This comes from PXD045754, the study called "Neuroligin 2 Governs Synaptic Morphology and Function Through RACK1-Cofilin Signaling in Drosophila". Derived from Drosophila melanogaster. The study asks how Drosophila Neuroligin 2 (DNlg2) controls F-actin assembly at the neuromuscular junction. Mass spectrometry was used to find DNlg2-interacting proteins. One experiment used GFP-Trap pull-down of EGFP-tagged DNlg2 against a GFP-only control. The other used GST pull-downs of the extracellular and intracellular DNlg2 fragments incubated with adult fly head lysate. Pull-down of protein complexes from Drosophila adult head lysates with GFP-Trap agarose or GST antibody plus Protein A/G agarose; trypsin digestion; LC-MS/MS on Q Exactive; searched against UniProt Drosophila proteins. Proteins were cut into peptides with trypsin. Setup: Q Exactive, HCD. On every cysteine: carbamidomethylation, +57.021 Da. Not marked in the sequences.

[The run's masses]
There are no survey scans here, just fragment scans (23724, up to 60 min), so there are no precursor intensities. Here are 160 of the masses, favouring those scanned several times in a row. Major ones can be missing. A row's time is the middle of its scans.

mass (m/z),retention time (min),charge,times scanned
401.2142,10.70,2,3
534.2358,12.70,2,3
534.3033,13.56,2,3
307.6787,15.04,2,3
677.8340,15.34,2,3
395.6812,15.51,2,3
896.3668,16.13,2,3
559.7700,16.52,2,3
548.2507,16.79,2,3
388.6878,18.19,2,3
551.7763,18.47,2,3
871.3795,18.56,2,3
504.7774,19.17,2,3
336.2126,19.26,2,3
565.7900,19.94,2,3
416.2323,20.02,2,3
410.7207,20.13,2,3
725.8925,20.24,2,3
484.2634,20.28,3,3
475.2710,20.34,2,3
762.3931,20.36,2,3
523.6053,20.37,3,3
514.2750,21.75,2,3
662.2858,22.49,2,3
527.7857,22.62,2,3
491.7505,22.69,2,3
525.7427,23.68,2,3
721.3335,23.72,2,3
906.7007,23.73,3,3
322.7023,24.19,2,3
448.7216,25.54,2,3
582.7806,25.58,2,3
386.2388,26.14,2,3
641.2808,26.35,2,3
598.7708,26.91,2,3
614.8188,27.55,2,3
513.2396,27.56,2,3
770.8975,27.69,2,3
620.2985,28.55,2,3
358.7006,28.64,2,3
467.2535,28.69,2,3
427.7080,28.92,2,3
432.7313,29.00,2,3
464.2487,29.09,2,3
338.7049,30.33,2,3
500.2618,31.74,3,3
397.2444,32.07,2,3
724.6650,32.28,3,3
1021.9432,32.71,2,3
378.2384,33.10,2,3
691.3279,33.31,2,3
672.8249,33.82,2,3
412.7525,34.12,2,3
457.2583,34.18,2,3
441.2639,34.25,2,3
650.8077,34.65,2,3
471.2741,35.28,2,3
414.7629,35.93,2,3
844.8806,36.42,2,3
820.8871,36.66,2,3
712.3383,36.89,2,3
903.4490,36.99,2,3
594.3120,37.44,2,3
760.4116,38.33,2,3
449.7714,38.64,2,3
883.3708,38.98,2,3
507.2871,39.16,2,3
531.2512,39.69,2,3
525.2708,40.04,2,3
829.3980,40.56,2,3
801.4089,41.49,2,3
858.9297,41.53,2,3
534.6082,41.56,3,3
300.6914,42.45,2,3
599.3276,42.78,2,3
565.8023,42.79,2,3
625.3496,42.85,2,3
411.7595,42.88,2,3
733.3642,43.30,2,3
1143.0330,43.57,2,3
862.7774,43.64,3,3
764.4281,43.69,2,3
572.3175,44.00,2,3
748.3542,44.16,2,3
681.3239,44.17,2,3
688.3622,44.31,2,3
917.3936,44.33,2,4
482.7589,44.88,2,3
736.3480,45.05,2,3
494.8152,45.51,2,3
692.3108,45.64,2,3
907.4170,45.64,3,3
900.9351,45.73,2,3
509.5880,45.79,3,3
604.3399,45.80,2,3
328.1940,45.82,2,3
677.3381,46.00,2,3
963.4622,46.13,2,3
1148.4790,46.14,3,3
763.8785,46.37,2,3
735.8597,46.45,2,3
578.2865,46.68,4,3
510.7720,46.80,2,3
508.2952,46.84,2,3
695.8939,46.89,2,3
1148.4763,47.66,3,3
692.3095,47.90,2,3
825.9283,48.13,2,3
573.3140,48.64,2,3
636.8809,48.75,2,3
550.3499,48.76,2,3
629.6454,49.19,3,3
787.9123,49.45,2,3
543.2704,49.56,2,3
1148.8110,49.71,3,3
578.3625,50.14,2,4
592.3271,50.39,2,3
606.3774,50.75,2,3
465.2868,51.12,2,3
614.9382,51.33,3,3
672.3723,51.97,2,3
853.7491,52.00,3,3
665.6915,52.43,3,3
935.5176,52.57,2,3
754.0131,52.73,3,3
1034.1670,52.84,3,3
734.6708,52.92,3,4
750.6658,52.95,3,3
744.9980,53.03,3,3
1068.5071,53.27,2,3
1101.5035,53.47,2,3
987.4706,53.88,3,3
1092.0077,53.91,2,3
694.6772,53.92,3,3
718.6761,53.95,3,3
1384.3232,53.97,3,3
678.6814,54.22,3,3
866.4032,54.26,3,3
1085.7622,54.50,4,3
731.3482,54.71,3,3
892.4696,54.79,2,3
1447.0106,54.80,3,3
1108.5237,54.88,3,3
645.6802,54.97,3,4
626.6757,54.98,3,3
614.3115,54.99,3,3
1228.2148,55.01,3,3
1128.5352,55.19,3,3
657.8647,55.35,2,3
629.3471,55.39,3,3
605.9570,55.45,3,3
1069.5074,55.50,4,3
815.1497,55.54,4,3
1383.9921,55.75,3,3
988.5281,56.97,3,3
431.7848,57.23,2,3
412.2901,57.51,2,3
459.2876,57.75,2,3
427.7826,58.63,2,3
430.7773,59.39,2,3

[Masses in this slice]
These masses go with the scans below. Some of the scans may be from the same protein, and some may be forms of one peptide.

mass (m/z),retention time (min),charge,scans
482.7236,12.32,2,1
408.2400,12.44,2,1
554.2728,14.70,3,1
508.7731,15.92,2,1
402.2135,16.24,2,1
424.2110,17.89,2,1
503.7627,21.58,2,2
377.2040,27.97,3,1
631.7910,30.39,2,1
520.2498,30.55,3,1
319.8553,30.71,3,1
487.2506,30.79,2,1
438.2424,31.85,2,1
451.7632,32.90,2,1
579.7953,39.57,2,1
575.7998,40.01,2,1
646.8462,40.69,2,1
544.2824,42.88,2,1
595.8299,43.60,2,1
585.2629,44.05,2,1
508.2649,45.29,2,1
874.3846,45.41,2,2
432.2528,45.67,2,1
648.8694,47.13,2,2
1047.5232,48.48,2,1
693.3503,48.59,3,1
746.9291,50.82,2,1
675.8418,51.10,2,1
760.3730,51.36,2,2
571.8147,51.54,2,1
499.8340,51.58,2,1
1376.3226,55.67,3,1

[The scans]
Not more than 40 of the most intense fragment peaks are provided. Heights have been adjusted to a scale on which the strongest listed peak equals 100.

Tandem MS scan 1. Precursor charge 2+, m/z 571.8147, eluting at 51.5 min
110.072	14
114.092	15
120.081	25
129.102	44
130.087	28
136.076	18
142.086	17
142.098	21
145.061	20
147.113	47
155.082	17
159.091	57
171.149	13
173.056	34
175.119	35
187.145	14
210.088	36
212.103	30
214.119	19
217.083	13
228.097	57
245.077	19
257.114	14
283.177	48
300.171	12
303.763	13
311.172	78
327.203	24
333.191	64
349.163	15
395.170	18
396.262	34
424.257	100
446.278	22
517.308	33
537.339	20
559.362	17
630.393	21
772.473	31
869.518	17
Matched peaks:
147.113: y1 +K
333.191: y2 +W
446.278: y3 +I
559.362: y4 +L
772.473: y7 +GGV
869.518: y8 +P
173.056: b2 +DG
129.102: y1-H2O
130.087: y1-NH3
145.061: a2
212.103: int. PGG
214.119: int. GGV
311.172: int. PGGV
327.203: int. GGVL
424.257: int. PGGVL
537.339: int. PGGVLI
159.091: imm(W)
What it could be:
1. DGTPGGVLIWK, probability 99%

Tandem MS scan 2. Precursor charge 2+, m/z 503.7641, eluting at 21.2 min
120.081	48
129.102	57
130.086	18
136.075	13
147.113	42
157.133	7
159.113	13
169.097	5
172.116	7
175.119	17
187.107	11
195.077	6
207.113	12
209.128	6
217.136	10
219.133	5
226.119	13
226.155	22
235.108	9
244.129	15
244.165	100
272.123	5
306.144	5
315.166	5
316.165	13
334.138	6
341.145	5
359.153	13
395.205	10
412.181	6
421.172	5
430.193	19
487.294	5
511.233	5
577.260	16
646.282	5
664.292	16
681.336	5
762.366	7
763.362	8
Matched peaks:
147.113: y1 +K
244.165: y2 +P
187.107: b2 +VS
763.362: b7
129.102: y1-H2O
130.086: y1-NH3
226.155: y2-H2O
169.097: b2-H2O
316.165: b3-H2O
159.113: a2
207.113: int. SF-CO
235.108: int. SF
244.129: int. DK
306.144: int. SFA
315.166: int. ADK
334.138: int. FAD
359.153: int. DKD
421.172: int. SFAD
430.193: int. ADKD
120.081: imm(F)
What it could be:
1. VSFADKDPK, probability 99%

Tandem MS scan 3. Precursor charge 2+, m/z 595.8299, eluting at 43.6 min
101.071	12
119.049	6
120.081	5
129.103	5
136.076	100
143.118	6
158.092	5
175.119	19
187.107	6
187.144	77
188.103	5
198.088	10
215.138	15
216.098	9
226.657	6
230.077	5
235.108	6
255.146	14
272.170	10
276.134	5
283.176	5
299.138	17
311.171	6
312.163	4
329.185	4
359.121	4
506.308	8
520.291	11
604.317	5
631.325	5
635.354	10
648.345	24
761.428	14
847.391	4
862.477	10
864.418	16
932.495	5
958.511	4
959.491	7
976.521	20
Matched peaks:
175.119: y1 +R
272.170: y2 +P
520.291: y4 +FT
648.345: y5 +Q
761.428: y6 +I
862.477: y7 +T
976.521: y8 +N
215.138: b2 +TL
329.185: b3 +N
158.092: y1-NH3
255.146: y2-NH3
631.325: y5-NH3
958.511: y8-H2O
959.491: y8-NH3
311.171: b3-H2O
187.144: a2
188.103: int. NT-CO
198.088: int. NT-H2O
216.098: int. NT
276.134: int. QF
101.071: imm(Q)
120.081: imm(F)
What it could be:
1. TLNTIQFTPR, probability 99%

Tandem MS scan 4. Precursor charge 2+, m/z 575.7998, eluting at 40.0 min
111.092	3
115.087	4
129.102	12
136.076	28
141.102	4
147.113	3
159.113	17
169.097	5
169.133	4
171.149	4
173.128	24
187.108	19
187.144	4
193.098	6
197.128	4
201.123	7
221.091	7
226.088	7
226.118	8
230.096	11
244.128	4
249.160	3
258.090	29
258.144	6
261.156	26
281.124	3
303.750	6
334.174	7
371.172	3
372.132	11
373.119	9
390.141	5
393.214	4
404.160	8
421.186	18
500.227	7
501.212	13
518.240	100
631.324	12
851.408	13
Matched peaks:
147.113: y1 +K
261.156: y2 +N
421.186: y3 +C
518.240: y4 +P
631.324: y5 +L
851.408: y7 +GY
187.108: b2 +VS
129.102: y1-H2O
244.128: y2-NH3
404.160: y3-NH3
500.227: y4-H2O
501.212: y4-NH3
169.097: b2-H2O
159.113: a2
173.128: int. SI-CO
193.098: int. GY-CO
201.123: int. SI
221.091: int. GY
230.096: int. PC-CO
258.090: int. PC
258.144: int. SIG
334.174: int. IGY
371.172: int. LPC
372.132: int. PCN
136.076: imm(Y)
What it could be:
1. VSIGYLPCNK, probability 99%

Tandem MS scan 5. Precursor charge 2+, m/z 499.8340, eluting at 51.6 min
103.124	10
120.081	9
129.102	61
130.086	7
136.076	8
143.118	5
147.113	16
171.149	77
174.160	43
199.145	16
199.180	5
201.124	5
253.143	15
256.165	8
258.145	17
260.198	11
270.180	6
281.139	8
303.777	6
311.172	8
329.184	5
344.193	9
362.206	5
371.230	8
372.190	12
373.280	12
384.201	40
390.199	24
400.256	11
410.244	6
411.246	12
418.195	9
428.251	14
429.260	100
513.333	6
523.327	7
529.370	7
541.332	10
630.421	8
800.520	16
Matched peaks:
147.113: y1 +K
260.198: y2 +I
373.280: y3 +L
529.370: y5 +GV
630.421: y6 +T
800.520: y8 +GL
199.145: b2 +VV
256.165: b3 +G
129.102: y1-H2O
130.086: y1-NH3
171.149: a2
258.145: int. TGV
270.180: int. VGL
329.184: int. GLTG
371.230: int. VGLT
What it could be:
1. VVGLTGVLIK, probability 99%

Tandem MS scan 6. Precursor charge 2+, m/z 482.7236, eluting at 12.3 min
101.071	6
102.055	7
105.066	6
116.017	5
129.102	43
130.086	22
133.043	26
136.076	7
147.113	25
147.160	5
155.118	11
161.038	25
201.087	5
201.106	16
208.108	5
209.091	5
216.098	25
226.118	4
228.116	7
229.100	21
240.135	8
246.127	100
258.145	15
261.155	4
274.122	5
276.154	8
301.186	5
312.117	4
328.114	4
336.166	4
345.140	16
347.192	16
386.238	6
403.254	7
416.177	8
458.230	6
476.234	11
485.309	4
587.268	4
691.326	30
Matched peaks:
147.113: y1 +K
276.154: y2 +E
347.192: y3 +A
476.234: y4 +E
691.326: y6 +SQ
274.122: b2 +CI
129.102: y1-H2O
130.086: y1-NH3
258.145: y2-H2O
587.268: y5-NH3
133.043: a1
246.127: a2
201.087: int. EA
216.098: int. SQ
345.140: int. SQE
416.177: int. SQEA
101.071: imm(Q)
102.055: imm(E)
What it could be:
1. CISQEAEK, probability 99%

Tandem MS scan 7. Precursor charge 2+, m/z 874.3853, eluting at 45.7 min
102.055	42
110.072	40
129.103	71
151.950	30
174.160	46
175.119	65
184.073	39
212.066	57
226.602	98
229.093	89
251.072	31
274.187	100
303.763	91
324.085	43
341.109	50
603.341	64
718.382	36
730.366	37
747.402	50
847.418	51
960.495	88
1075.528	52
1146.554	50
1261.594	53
Matched peaks:
175.119: y1 +R
274.187: y2 +V
603.341: y5 +LSE
718.382: y6 +D
847.418: y7 +E
960.495: y8 +L
1075.528: y9 +D
1146.554: y10 +A
1261.594: y11 +D
229.093: b2 +NN
212.066: b2-NH3
341.109: b3-NH3
102.055: imm(E)
What it could be:
1. NNEEDADLEDLSEVR, probability 99%

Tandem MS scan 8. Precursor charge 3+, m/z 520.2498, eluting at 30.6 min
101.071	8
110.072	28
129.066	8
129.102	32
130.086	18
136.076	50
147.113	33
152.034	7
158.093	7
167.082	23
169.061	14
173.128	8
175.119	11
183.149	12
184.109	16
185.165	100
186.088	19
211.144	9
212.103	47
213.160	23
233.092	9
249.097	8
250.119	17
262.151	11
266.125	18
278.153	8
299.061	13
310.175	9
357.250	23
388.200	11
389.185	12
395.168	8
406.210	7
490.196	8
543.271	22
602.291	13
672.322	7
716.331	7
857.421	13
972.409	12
Matched peaks:
147.113: y1 +K
278.153: y2 +M
406.210: y3 +Q
543.271: y4 +H
213.160: b2 +LV
129.102: y1-H2O
130.086: y1-NH3
388.200: y3-H2O
389.185: y3-NH3
185.165: a2
158.093: int. NA-CO
184.109: int. PN-CO
186.088: int. NA
212.103: int. PN
266.125: int. HQ
395.168: int. EHQ
490.196: int. PNYD
101.071: imm(Q)
110.072: imm(H)
136.076: imm(Y)
What it could be:
1. LVPNYDNAEHQMK, probability 99%

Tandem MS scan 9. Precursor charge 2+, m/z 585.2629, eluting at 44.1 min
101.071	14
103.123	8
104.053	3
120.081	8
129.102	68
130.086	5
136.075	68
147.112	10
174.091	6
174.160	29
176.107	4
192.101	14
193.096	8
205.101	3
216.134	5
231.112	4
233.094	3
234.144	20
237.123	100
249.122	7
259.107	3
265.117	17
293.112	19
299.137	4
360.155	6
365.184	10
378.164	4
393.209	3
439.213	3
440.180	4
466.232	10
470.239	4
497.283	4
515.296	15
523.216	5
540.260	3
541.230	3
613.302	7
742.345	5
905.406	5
Matched peaks:
147.112: y1 +K
234.144: y2 +S
365.184: y3 +M
466.232: y4 +T
613.302: y5 +F
742.345: y6 +E
905.406: y7 +Y
265.117: b2 +TY
129.102: y1-H2O
130.086: y1-NH3
216.134: y2-H2O
237.123: a2
205.101: int. TM-CO
231.112: int. FT-H2O
233.094: int. TM
249.122: int. FT
293.112: int. YE
360.155: int. EFT-H2O
378.164: int. EFT
440.180: int. YEF
541.230: int. YEFT
104.053: imm(M)
120.081: imm(F)
136.075: imm(Y)
What it could be:
1. TYYEFTMSK, probability 99%

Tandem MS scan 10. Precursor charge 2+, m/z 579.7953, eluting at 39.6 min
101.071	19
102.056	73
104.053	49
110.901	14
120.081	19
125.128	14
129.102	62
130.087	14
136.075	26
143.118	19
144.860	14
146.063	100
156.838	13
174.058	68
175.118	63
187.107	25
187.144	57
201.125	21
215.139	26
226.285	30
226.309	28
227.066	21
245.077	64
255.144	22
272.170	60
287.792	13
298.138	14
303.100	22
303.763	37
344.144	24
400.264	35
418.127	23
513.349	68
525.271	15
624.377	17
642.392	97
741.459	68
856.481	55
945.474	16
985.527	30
Matched peaks:
175.118: y1 +R
272.170: y2 +P
400.264: y3 +K
513.349: y4 +I
642.392: y5 +E
741.459: y6 +V
856.481: y7 +D
985.527: y8 +E
174.058: b1 +[Acetyl]-M
303.100: b2 +E
418.127: b3 +D
255.144: y2-NH3
624.377: y5-H2O
146.063: a1
227.066: int. ED-H2O
245.077: int. ED
344.144: int. EDV
102.056: imm(E)
104.053: imm(M)
What it could be:
1. [Acetyl]-MEDVEIKPR, probability 99%

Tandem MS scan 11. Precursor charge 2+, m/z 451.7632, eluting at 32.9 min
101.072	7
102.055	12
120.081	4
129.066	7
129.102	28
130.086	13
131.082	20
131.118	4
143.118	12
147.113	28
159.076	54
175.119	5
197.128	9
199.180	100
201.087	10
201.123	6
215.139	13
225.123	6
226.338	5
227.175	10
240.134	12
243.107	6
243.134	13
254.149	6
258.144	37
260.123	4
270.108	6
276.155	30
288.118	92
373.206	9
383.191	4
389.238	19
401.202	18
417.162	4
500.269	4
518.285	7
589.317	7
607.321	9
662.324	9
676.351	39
Matched peaks:
147.113: y1 +K
276.155: y2 +E
389.238: y3 +I
518.285: y4 +E
589.317: y5 +A
676.351: y6 +S
227.175: b2 +LI
129.102: y1-H2O
130.086: y1-NH3
258.144: y2-H2O
500.269: y4-H2O
199.180: a2
131.082: int. SA-CO
159.076: int. SA
201.087: int. AE
201.123: int. IS
215.139: int. EI-CO
225.123: int. EI-H2O
243.134: int. EI
270.108: int. SAE-H2O
288.118: int. SAE
401.202: int. ISAE
102.055: imm(E)
What it could be:
1. LISAEIEK, probability 99%

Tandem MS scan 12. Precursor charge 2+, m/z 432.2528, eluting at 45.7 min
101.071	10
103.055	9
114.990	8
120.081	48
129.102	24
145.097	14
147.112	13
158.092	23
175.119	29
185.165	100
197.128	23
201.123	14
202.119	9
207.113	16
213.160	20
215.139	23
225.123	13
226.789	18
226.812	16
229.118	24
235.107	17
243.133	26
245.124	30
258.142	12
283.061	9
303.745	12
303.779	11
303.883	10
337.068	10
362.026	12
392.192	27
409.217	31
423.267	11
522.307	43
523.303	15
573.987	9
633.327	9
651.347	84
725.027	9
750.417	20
Matched peaks:
175.119: y1 +R
409.217: y3 +FS
522.307: y4 +I
651.347: y5 +E
750.417: y6 +V
213.160: b2 +IV
158.092: y1-NH3
245.124: y2-NH3
392.192: y3-NH3
633.327: y5-H2O
185.165: a2
201.123: int. VE-CO
207.113: int. FS-CO
215.139: int. EI-CO
225.123: int. EI-H2O
229.118: int. VE
235.107: int. FS
243.133: int. EI
120.081: imm(F)
What it could be:
1. IVEIFSR, probability 99%

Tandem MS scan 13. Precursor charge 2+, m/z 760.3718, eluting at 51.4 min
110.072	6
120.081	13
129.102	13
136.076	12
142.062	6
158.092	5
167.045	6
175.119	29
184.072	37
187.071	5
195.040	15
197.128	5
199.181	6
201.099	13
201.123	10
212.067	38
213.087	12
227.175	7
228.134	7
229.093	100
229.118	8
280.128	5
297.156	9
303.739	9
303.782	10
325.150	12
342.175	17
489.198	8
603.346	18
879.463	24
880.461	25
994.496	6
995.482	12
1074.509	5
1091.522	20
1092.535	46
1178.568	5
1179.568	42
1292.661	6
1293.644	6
Matched peaks:
175.119: y1 +R
603.346: y5
879.463: y7 +FE
994.496: y8 +D
1091.522: y9 +P
1178.568: y10 +S
229.093: b2 +NN
342.175: b3 +I
158.092: y1-NH3
1074.509: y9-NH3
212.067: b2-NH3
325.150: b3-NH3
201.099: a2
201.123: int. IS
213.087: int. PD
228.134: int. NI
489.198: int. PDFE
120.081: imm(F)
880.461: y7 iso1
What it could be:
1. NNISPDFESVLER, probability 99%

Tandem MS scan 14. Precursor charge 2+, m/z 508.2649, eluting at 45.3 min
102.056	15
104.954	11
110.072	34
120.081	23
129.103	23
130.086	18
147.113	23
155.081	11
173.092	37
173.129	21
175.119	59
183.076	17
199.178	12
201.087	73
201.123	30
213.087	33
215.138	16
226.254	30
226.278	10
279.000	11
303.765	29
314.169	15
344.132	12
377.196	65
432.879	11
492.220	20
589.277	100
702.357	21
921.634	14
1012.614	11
Matched peaks:
175.119: y1 +R
377.196: y3 +MA
492.220: y4 +D
589.277: y5 +P
702.357: y6 +L
201.087: b2 +EA
314.169: b3 +L
183.076: b2-H2O
102.056: a1
173.092: a2
213.087: int. PD
What it could be:
1. EALLPDMAR, probability 99%

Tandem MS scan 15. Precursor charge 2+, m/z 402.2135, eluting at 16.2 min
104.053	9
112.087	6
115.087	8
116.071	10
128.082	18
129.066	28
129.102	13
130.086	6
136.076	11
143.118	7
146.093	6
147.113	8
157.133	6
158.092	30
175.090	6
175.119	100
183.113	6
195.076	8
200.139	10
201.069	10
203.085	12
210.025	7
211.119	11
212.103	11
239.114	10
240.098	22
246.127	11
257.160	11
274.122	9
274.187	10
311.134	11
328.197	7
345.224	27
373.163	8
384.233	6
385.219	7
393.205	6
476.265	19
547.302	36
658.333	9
Matched peaks:
175.119: y1 +R
274.187: y2 +V
345.224: y3 +A
476.265: y4 +M
547.302: y5 +A
158.092: y1-NH3
257.160: y2-NH3
328.197: y3-NH3
658.333: y6-NH3
239.114: b2-H2O
240.098: b2-NH3
311.134: b3-NH3
393.205: prec-H2O 2+
175.090: int. AM-CO
203.085: int. AM
274.122: int. AMA
104.053: imm(M)
112.087: imm(R-NH3)
What it could be:
1. QQAMAVR, probability 99%

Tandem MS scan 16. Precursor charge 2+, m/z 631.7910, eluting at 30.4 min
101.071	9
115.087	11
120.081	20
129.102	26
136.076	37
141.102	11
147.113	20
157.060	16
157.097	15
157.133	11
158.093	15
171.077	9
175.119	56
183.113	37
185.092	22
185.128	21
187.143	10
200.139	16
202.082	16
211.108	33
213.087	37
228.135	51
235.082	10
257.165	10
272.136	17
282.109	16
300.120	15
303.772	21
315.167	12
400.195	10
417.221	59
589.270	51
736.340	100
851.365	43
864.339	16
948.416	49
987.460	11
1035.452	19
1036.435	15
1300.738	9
Matched peaks:
175.119: y1 +R
417.221: y3 +QN
589.270: y5 +GD
736.340: y6 +F
851.365: y7 +D
948.416: y8 +P
1035.452: y9 +S
228.135: b2 +LN
315.167: b3 +S
158.093: y1-NH3
272.136: y2-NH3
400.195: y3-NH3
211.108: b2-NH3
200.139: a2
157.097: int. SP-CO
185.092: int. SP
202.082: int. NS
213.087: int. PD
282.109: int. SPD-H2O
300.120: int. SPD
101.071: imm(Q)
120.081: imm(F)
What it could be:
1. LNSPDFGDQNR, probability 99%

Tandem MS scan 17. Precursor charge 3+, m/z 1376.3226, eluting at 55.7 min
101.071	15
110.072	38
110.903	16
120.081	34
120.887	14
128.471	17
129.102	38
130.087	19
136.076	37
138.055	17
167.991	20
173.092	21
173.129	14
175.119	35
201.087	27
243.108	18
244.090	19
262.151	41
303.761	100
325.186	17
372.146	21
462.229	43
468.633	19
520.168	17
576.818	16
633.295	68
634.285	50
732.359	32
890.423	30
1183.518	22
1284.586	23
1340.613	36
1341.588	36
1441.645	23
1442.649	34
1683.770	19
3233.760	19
Matched peaks: -
What it could be: unknown

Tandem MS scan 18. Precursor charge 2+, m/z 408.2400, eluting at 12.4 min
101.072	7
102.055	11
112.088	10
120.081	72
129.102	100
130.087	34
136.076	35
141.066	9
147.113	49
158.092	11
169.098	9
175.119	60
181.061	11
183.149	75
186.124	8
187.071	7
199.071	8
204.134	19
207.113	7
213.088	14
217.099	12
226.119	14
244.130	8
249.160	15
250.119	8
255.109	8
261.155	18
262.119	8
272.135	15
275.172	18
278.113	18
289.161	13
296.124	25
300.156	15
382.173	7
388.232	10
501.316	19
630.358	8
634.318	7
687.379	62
Matched peaks:
175.119: y1 +R
289.161: y2 +N
388.232: y3 +V
501.316: y4 +I
630.358: y5 +E
687.379: y6 +G
186.124: b2 +KG
158.092: y1-NH3
272.135: y2-NH3
169.098: b2-NH3
300.156: int. GEI
102.055: imm(E)
112.088: imm(R-NH3)
What it could be:
1. KGEIVNR, probability 99%

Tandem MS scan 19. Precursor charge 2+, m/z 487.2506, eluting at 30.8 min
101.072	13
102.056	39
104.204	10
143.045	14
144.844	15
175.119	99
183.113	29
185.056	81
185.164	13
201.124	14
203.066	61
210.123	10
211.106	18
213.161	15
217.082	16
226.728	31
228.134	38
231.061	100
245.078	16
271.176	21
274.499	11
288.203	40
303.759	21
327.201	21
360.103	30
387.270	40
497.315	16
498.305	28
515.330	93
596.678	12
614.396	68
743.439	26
Matched peaks:
175.119: y1 +R
288.203: y2 +I
387.270: y3 +V
515.330: y4 +Q
614.396: y5 +V
743.439: y6 +E
231.061: b2 +DD
360.103: b3 +E
271.176: y2-NH3
497.315: y4-H2O
498.305: y4-NH3
203.066: a2
185.164: int. VI-CO
213.161: int. VI
217.082: int. DE-CO
228.134: int. VQ
245.078: int. DE
327.201: int. VQV
101.072: imm(Q)
102.056: imm(E)
What it could be:
1. DDEVQVIR, probability 99%

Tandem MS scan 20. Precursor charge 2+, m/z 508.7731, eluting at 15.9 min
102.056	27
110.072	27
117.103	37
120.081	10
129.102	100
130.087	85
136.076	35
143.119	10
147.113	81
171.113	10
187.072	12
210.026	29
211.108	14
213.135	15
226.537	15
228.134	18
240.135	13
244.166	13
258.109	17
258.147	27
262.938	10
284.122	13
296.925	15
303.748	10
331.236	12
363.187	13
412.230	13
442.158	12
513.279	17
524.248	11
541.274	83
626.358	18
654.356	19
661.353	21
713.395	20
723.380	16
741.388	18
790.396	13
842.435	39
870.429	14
Matched peaks:
147.113: y1 +K
363.187: y3 +SE
412.230: b4
541.274: b5 +E
654.356: b6 +L
741.388: b7 +S
870.429: b8 +E
129.102: y1-H2O
130.087: y1-NH3
258.147: y2-H2O
524.248: b5-NH3
723.380: b7-H2O
513.279: a5
626.358: a6
713.395: a7
842.435: a8
187.072: int. GE
284.122: int. PGE
102.056: imm(E)
What it could be:
1. RTPGELSEK, probability 99%

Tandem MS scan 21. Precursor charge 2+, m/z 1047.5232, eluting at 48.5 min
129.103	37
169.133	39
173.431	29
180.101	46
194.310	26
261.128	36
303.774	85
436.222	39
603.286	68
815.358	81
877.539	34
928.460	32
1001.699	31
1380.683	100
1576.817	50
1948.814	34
Matched peaks:
603.286: y5
815.358: y7 +PD
928.460: y8 +I
1380.683: y13
1576.817: y15 +PV
261.128: b2 +LM[Oxidation]
What it could be:
1. LM[Oxidation]QEPVPGINAIPDENNAR, probability 90%

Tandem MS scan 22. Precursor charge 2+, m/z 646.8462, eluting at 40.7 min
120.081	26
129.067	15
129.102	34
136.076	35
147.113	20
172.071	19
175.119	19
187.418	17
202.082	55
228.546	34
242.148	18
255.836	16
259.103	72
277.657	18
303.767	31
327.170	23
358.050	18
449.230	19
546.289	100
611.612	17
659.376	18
Matched peaks:
147.113: y1 +K
546.289: y6
659.376: y7 +L
202.082: b2 +SN
259.103: b3 +G
129.102: y1-H2O
172.071: int. NG
136.076: imm(Y)
What it could be:
1. SNGIVYLPTGSGK, probability 99%

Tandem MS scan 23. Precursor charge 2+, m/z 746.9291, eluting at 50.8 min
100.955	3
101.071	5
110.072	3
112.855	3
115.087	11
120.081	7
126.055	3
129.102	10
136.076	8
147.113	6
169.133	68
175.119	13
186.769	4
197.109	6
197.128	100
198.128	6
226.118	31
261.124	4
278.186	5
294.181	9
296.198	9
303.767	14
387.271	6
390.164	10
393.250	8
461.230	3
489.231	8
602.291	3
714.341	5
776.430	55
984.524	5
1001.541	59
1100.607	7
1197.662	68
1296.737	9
Matched peaks:
175.119: y1 +R
387.271: y3 +VI
776.430: y6 +PYE
1001.541: y8 +PQ
1100.607: y9 +V
1197.662: y10 +P
1296.737: y11 +V
197.128: b2 +VP
296.198: b3 +V
393.250: b4 +P
984.524: y8-NH3
278.186: b3-H2O
169.133: a2
226.118: int. PQ
261.124: int. PY
294.181: int. PVP
390.164: int. PYE
489.231: int. PYEV
714.341: int. PQPYEV
101.071: imm(Q)
136.076: imm(Y)
What it could be:
1. VPVPVPQPYEVIR, probability 99%

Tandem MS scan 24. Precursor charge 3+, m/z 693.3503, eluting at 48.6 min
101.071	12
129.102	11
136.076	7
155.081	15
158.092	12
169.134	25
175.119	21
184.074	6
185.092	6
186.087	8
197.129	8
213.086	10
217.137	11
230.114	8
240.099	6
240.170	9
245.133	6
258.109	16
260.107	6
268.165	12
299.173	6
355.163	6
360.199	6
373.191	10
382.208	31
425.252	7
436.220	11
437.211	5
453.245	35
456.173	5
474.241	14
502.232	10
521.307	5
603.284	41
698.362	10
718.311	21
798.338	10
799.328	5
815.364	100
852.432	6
Relative to scan 21, this peptide measures about 16.00 Da lighter. Shared peaks include that scan's y5 and y7. Shifted by that mass: that scan's b2 to 245.133.
Matched peaks:
175.119: y1 +R
360.199: y3 +NA
474.241: y4 +N
603.284: y5 +E
718.311: y6 +D
815.364: y7 +P
245.133: b2 +LM
373.191: b3 +Q
502.232: b4 +E
852.432: b8
158.092: y1-NH3
798.338: y7-NH3
217.137: a2
155.081: int. PG
169.134: int. PV-CO
185.092: int. PD-CO
186.087: int. NA
197.129: int. PV
213.086: int. PD
230.114: int. QE-CO
240.099: int. QE-H2O
258.109: int. QE
260.107: int. MQ
268.165: int. PGI
299.173: int. INA
355.163: int. QEP
382.208: int. PGIN
453.245: int. PGINA
456.173: int. PDEN
101.071: imm(Q)
What it could be:
1. LMQEPVPGINAIPDENNAR, probability 99%

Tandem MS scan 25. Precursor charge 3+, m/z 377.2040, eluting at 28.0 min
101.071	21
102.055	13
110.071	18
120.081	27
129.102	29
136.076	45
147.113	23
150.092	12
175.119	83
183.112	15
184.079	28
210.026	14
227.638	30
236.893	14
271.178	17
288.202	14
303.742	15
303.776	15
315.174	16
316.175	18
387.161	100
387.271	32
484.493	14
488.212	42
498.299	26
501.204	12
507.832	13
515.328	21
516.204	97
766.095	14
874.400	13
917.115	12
Relative to scan 19, the neutral mass is about 156.10 Da heavier. Recurring here: scan 19's y1, y2, y3 and y4. Shifted by that mass: that scan's b2 to 387.161 (b3 here), b3 to 516.204 (b4 here).
Matched peaks:
175.119: y1 +R
288.202: y2 +I
387.271: y3 +V
515.328: y4 +Q
387.161: b3 +RDD
516.204: b4 +E
271.178: y2-NH3
498.299: y4-NH3
488.212: a4
101.071: imm(Q)
102.055: imm(E)
What it could be:
1. RDDEVQVIR, probability 99%

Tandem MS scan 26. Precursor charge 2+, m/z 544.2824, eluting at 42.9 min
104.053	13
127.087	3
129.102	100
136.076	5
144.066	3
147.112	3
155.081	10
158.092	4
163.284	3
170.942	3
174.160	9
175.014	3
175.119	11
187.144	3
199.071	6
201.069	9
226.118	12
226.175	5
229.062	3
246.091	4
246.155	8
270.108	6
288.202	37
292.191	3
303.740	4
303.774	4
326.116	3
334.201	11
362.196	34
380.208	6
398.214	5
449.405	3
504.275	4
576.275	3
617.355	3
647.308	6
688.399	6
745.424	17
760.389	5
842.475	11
Matched peaks:
175.119: y1 +R
288.202: y2 +L
504.275: y4 +TD
617.355: y5 +L
688.399: y6 +A
745.424: y7 +G
842.475: y8 +P
246.091: b2 +MN
158.092: y1-NH3
229.062: b2-NH3
326.116: b3-NH3
226.118: int. PGA
104.053: imm(M)
What it could be:
1. MNPGALTDLR, probability 99%

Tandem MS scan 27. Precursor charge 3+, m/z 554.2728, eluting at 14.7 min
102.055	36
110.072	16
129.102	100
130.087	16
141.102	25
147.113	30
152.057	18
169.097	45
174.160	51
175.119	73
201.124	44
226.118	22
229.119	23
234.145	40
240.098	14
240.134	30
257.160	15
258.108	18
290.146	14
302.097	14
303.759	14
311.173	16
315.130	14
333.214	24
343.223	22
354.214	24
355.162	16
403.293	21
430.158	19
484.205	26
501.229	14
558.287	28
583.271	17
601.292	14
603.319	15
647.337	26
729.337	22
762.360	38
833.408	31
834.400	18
Matched peaks:
175.119: y1 +R
290.146: y2 +D
601.292: b6
729.337: b7 +Q
226.118: b3-H2O
355.162: b4-H2O
484.205: b5-H2O
583.271: b6-H2O
102.055: imm(E)
What it could be:
1. GSVEEVQQRINMDR, probability 80%
2. none of these, probability 20%

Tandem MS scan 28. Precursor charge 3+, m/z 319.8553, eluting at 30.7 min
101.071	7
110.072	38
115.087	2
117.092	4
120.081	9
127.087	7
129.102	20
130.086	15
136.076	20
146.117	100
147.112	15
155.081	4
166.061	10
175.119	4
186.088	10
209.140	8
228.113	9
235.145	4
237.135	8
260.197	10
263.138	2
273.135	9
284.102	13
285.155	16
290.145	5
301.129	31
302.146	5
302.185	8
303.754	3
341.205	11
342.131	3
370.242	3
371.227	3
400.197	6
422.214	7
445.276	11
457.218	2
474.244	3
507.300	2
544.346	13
Matched peaks:
147.112: y1 +K
260.197: y2 +I
445.276: y4 +GQ
544.346: y5 +V
341.205: y6 2+ +H
129.102: y1-H2O
130.086: y1-NH3
370.242: y3-H2O
371.227: y3-NH3
285.155: int. VGQ
400.197: int. YHV
422.214: int. HVGQ
457.218: int. YHVG
101.071: imm(Q)
110.072: imm(H)
136.076: imm(Y)
What it could be:
1. IYHVGQIK, probability 99%

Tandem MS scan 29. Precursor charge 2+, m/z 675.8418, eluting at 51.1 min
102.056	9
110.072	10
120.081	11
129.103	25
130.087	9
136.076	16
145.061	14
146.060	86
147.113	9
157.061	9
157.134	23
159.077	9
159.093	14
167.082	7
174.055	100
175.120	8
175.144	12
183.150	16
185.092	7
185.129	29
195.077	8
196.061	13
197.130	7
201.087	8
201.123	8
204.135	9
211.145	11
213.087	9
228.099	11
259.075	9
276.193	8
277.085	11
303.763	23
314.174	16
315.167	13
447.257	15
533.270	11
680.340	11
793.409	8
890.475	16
Matched peaks:
147.113: y1 +K
204.135: y2 +G
533.270: y5 +SNQ
680.340: y6 +F
890.475: y8 +PL
185.129: b2 +LA
314.174: b3 +E
129.103: y1-H2O
130.087: y1-NH3
315.167: y3-NH3
157.134: a2
102.056: imm(E)
120.081: imm(F)
What it could be:
1. LAEM[Oxidation]PLFSNQGK, probability 99%

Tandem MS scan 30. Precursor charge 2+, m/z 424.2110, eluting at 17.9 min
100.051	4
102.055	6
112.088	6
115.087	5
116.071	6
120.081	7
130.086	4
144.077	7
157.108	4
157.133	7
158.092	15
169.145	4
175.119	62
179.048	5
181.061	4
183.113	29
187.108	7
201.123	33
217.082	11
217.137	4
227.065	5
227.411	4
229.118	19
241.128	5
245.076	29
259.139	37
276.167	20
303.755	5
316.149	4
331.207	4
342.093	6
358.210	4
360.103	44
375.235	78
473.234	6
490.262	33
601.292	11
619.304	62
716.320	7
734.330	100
Matched peaks:
175.119: y1 +R
276.167: y2 +T
375.235: y3 +V
490.262: y4 +D
619.304: y5 +E
734.330: y6 +D
229.118: b2 +ID
157.108: y1-H2O
158.092: y1-NH3
259.139: y2-NH3
358.210: y3-NH3
473.234: y4-NH3
601.292: y5-H2O
716.320: y6-H2O
201.123: a2
217.082: int. DE-CO
227.065: int. DE-H2O
245.076: int. DE
316.149: int. DVT
342.093: int. DED-H2O
360.103: int. DED
102.055: imm(E)
112.088: imm(R-NH3)
What it could be:
1. IDEDVTR, probability 99%

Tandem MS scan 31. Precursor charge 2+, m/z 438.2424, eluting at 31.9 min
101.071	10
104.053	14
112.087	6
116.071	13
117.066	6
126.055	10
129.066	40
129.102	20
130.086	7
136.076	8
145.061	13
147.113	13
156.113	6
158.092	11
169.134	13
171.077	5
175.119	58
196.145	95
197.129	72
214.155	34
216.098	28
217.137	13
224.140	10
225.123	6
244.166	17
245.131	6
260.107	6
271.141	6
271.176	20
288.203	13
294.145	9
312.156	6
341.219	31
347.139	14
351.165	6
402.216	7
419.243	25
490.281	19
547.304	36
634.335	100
Matched peaks:
175.119: y1 +R
288.203: y2 +I
419.243: y3 +M
490.281: y4 +A
547.304: y5 +G
634.335: y6 +S
158.092: y1-NH3
271.176: y2-NH3
402.216: y3-NH3
224.140: b2-H2O
225.123: b2-NH3
312.156: b3-NH3
101.071: a1
214.155: a2
117.066: int. SG-CO
129.066: int. GA
145.061: int. SG
216.098: int. SGA
217.137: int. MI-CO
245.131: int. MI
260.107: int. GAM
347.139: int. SGAM
104.053: imm(M)
112.087: imm(R-NH3)
What it could be:
1. QISGAMIR, probability 99%

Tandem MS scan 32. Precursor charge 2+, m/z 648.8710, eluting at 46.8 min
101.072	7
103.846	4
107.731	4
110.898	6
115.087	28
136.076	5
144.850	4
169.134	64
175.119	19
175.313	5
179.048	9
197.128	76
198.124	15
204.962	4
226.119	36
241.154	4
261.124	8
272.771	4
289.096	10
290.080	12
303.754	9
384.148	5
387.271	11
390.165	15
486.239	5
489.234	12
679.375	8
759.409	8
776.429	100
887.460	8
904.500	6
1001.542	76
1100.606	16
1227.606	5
Relative to scan 23, the neutral mass is about 196.12 Da lighter. Recurring here: scan 23's b2, y1, y3, y6, y8 and y9.
Matched peaks:
175.119: y1 +R
387.271: y3 +VI
679.375: y5 +YE
776.429: y6 +P
1001.542: y8 +PQ
1100.606: y9 +V
197.128: b2 +VP
759.409: y6-NH3
887.460: y7-NH3
169.134: a2
198.124: int. PQ-CO
226.119: int. PQ
261.124: int. PY
390.165: int. PYE
489.234: int. PYEV
101.072: imm(Q)
136.076: imm(Y)
What it could be:
1. VPVPQPYEVIR, probability 99%

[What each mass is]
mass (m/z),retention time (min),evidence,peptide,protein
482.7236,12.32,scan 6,CISQEAEK,Dcr-2
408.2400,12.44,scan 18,KGEIVNR,mub
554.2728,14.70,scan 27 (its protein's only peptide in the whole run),GSVEEVQQRINMDR (uncertain),"Tig, if the peptide is right (rests on one peptide)"
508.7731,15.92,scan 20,RTPGELSEK,Transporter (Q6NND1)
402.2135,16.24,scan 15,QQAMAVR,Dcr-2
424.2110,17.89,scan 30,IDEDVTR,Transporter (Q6NND1)
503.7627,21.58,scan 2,VSFADKDPK,Dcr-2
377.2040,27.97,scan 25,RDDEVQVIR,RpL26
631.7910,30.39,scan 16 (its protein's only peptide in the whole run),LNSPDFGDQNR,"Uncharacterized protein, isoform B (Q7KUX2) (rests on one peptide)"
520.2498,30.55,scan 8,LVPNYDNAEHQMK,Bsg
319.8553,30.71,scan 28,IYHVGQIK,Yp3
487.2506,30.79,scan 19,DDEVQVIR,RpL26
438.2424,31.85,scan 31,QISGAMIR,mub
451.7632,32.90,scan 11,LISAEIEK,Dcr-2
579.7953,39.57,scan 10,[Acetyl]-MEDVEIKPR,Dcr-2
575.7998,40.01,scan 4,VSIGYLPCNK,Pu
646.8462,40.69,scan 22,SNGIVYLPTGSGK,Dcr-2
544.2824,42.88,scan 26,MNPGALTDLR,Dcr-2
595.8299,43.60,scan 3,TLNTIQFTPR,Dcr-2
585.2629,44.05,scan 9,TYYEFTMSK,Dcr-2
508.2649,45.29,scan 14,EALLPDMAR,Pu
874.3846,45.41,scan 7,NNEEDADLEDLSEVR,CG10616
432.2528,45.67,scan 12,IVEIFSR,Pu
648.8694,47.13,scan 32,VPVPQPYEVIR,Vajk3
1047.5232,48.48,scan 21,LM[Oxidation]QEPVPGINAIPDENNAR,ben
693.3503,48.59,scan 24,LMQEPVPGINAIPDENNAR,ben
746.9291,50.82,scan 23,VPVPVPQPYEVIR,Vajk3
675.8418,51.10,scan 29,LAEM[Oxidation]PLFSNQGK,Dcr-2
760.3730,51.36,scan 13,NNISPDFESVLER,Dcr-2
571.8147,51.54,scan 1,DGTPGGVLIWK,Bsg
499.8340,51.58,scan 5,VVGLTGVLIK,Dcr-2
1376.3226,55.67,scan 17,not assigned,-

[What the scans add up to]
- Scans 1 and 8: 2 peptides of Basigin, isoform G (Bsg, Q7KTJ7). These scans cover residues 402-414 and 430-440 of its 648 residues.
- Scans 2, 3, 5, 6, 9, 10, 11, 13, 15, 22, 26 and 29: 12 peptides of Endoribonuclease Dcr-2 (Dcr-2, A1ZAW0). These scans cover residues 1-9, 22-34, 72-78, 168-177, 237-244, 376-384, 428-440, 765-776, 916-924, 1265-1274, 1494-1503 and 1585-1592 of its 1722 residues.
- Scans 4, 12 and 14: 3 peptides of GTP cyclohydrolase 1 (Pu, P48596). These scans cover residues 138-146, 225-234 and 244-250 of its 324 residues.
- Scans 18 and 31: 2 peptides of Mushroom-body expressed, isoform K (mub, M9NEH9). These scans cover residues 42-48 and 329-336 of its 573 residues.
- Scans 19 and 25: 2 peptides of GEO07453p1 (RpL26, Q9VVU2). These scans cover residues 51-59 of its 149 residues.
- Scans 20 and 30: 2 peptides of Transporter (CG1732, Q6NND1). These scans cover residues 596-604 and 611-617 of its 636 residues.
- Scans 23 and 32: 2 peptides of HL02234p (Vajk3, Q9V3Z9). These scans cover residues 148-158 and 170-182 of its 277 residues.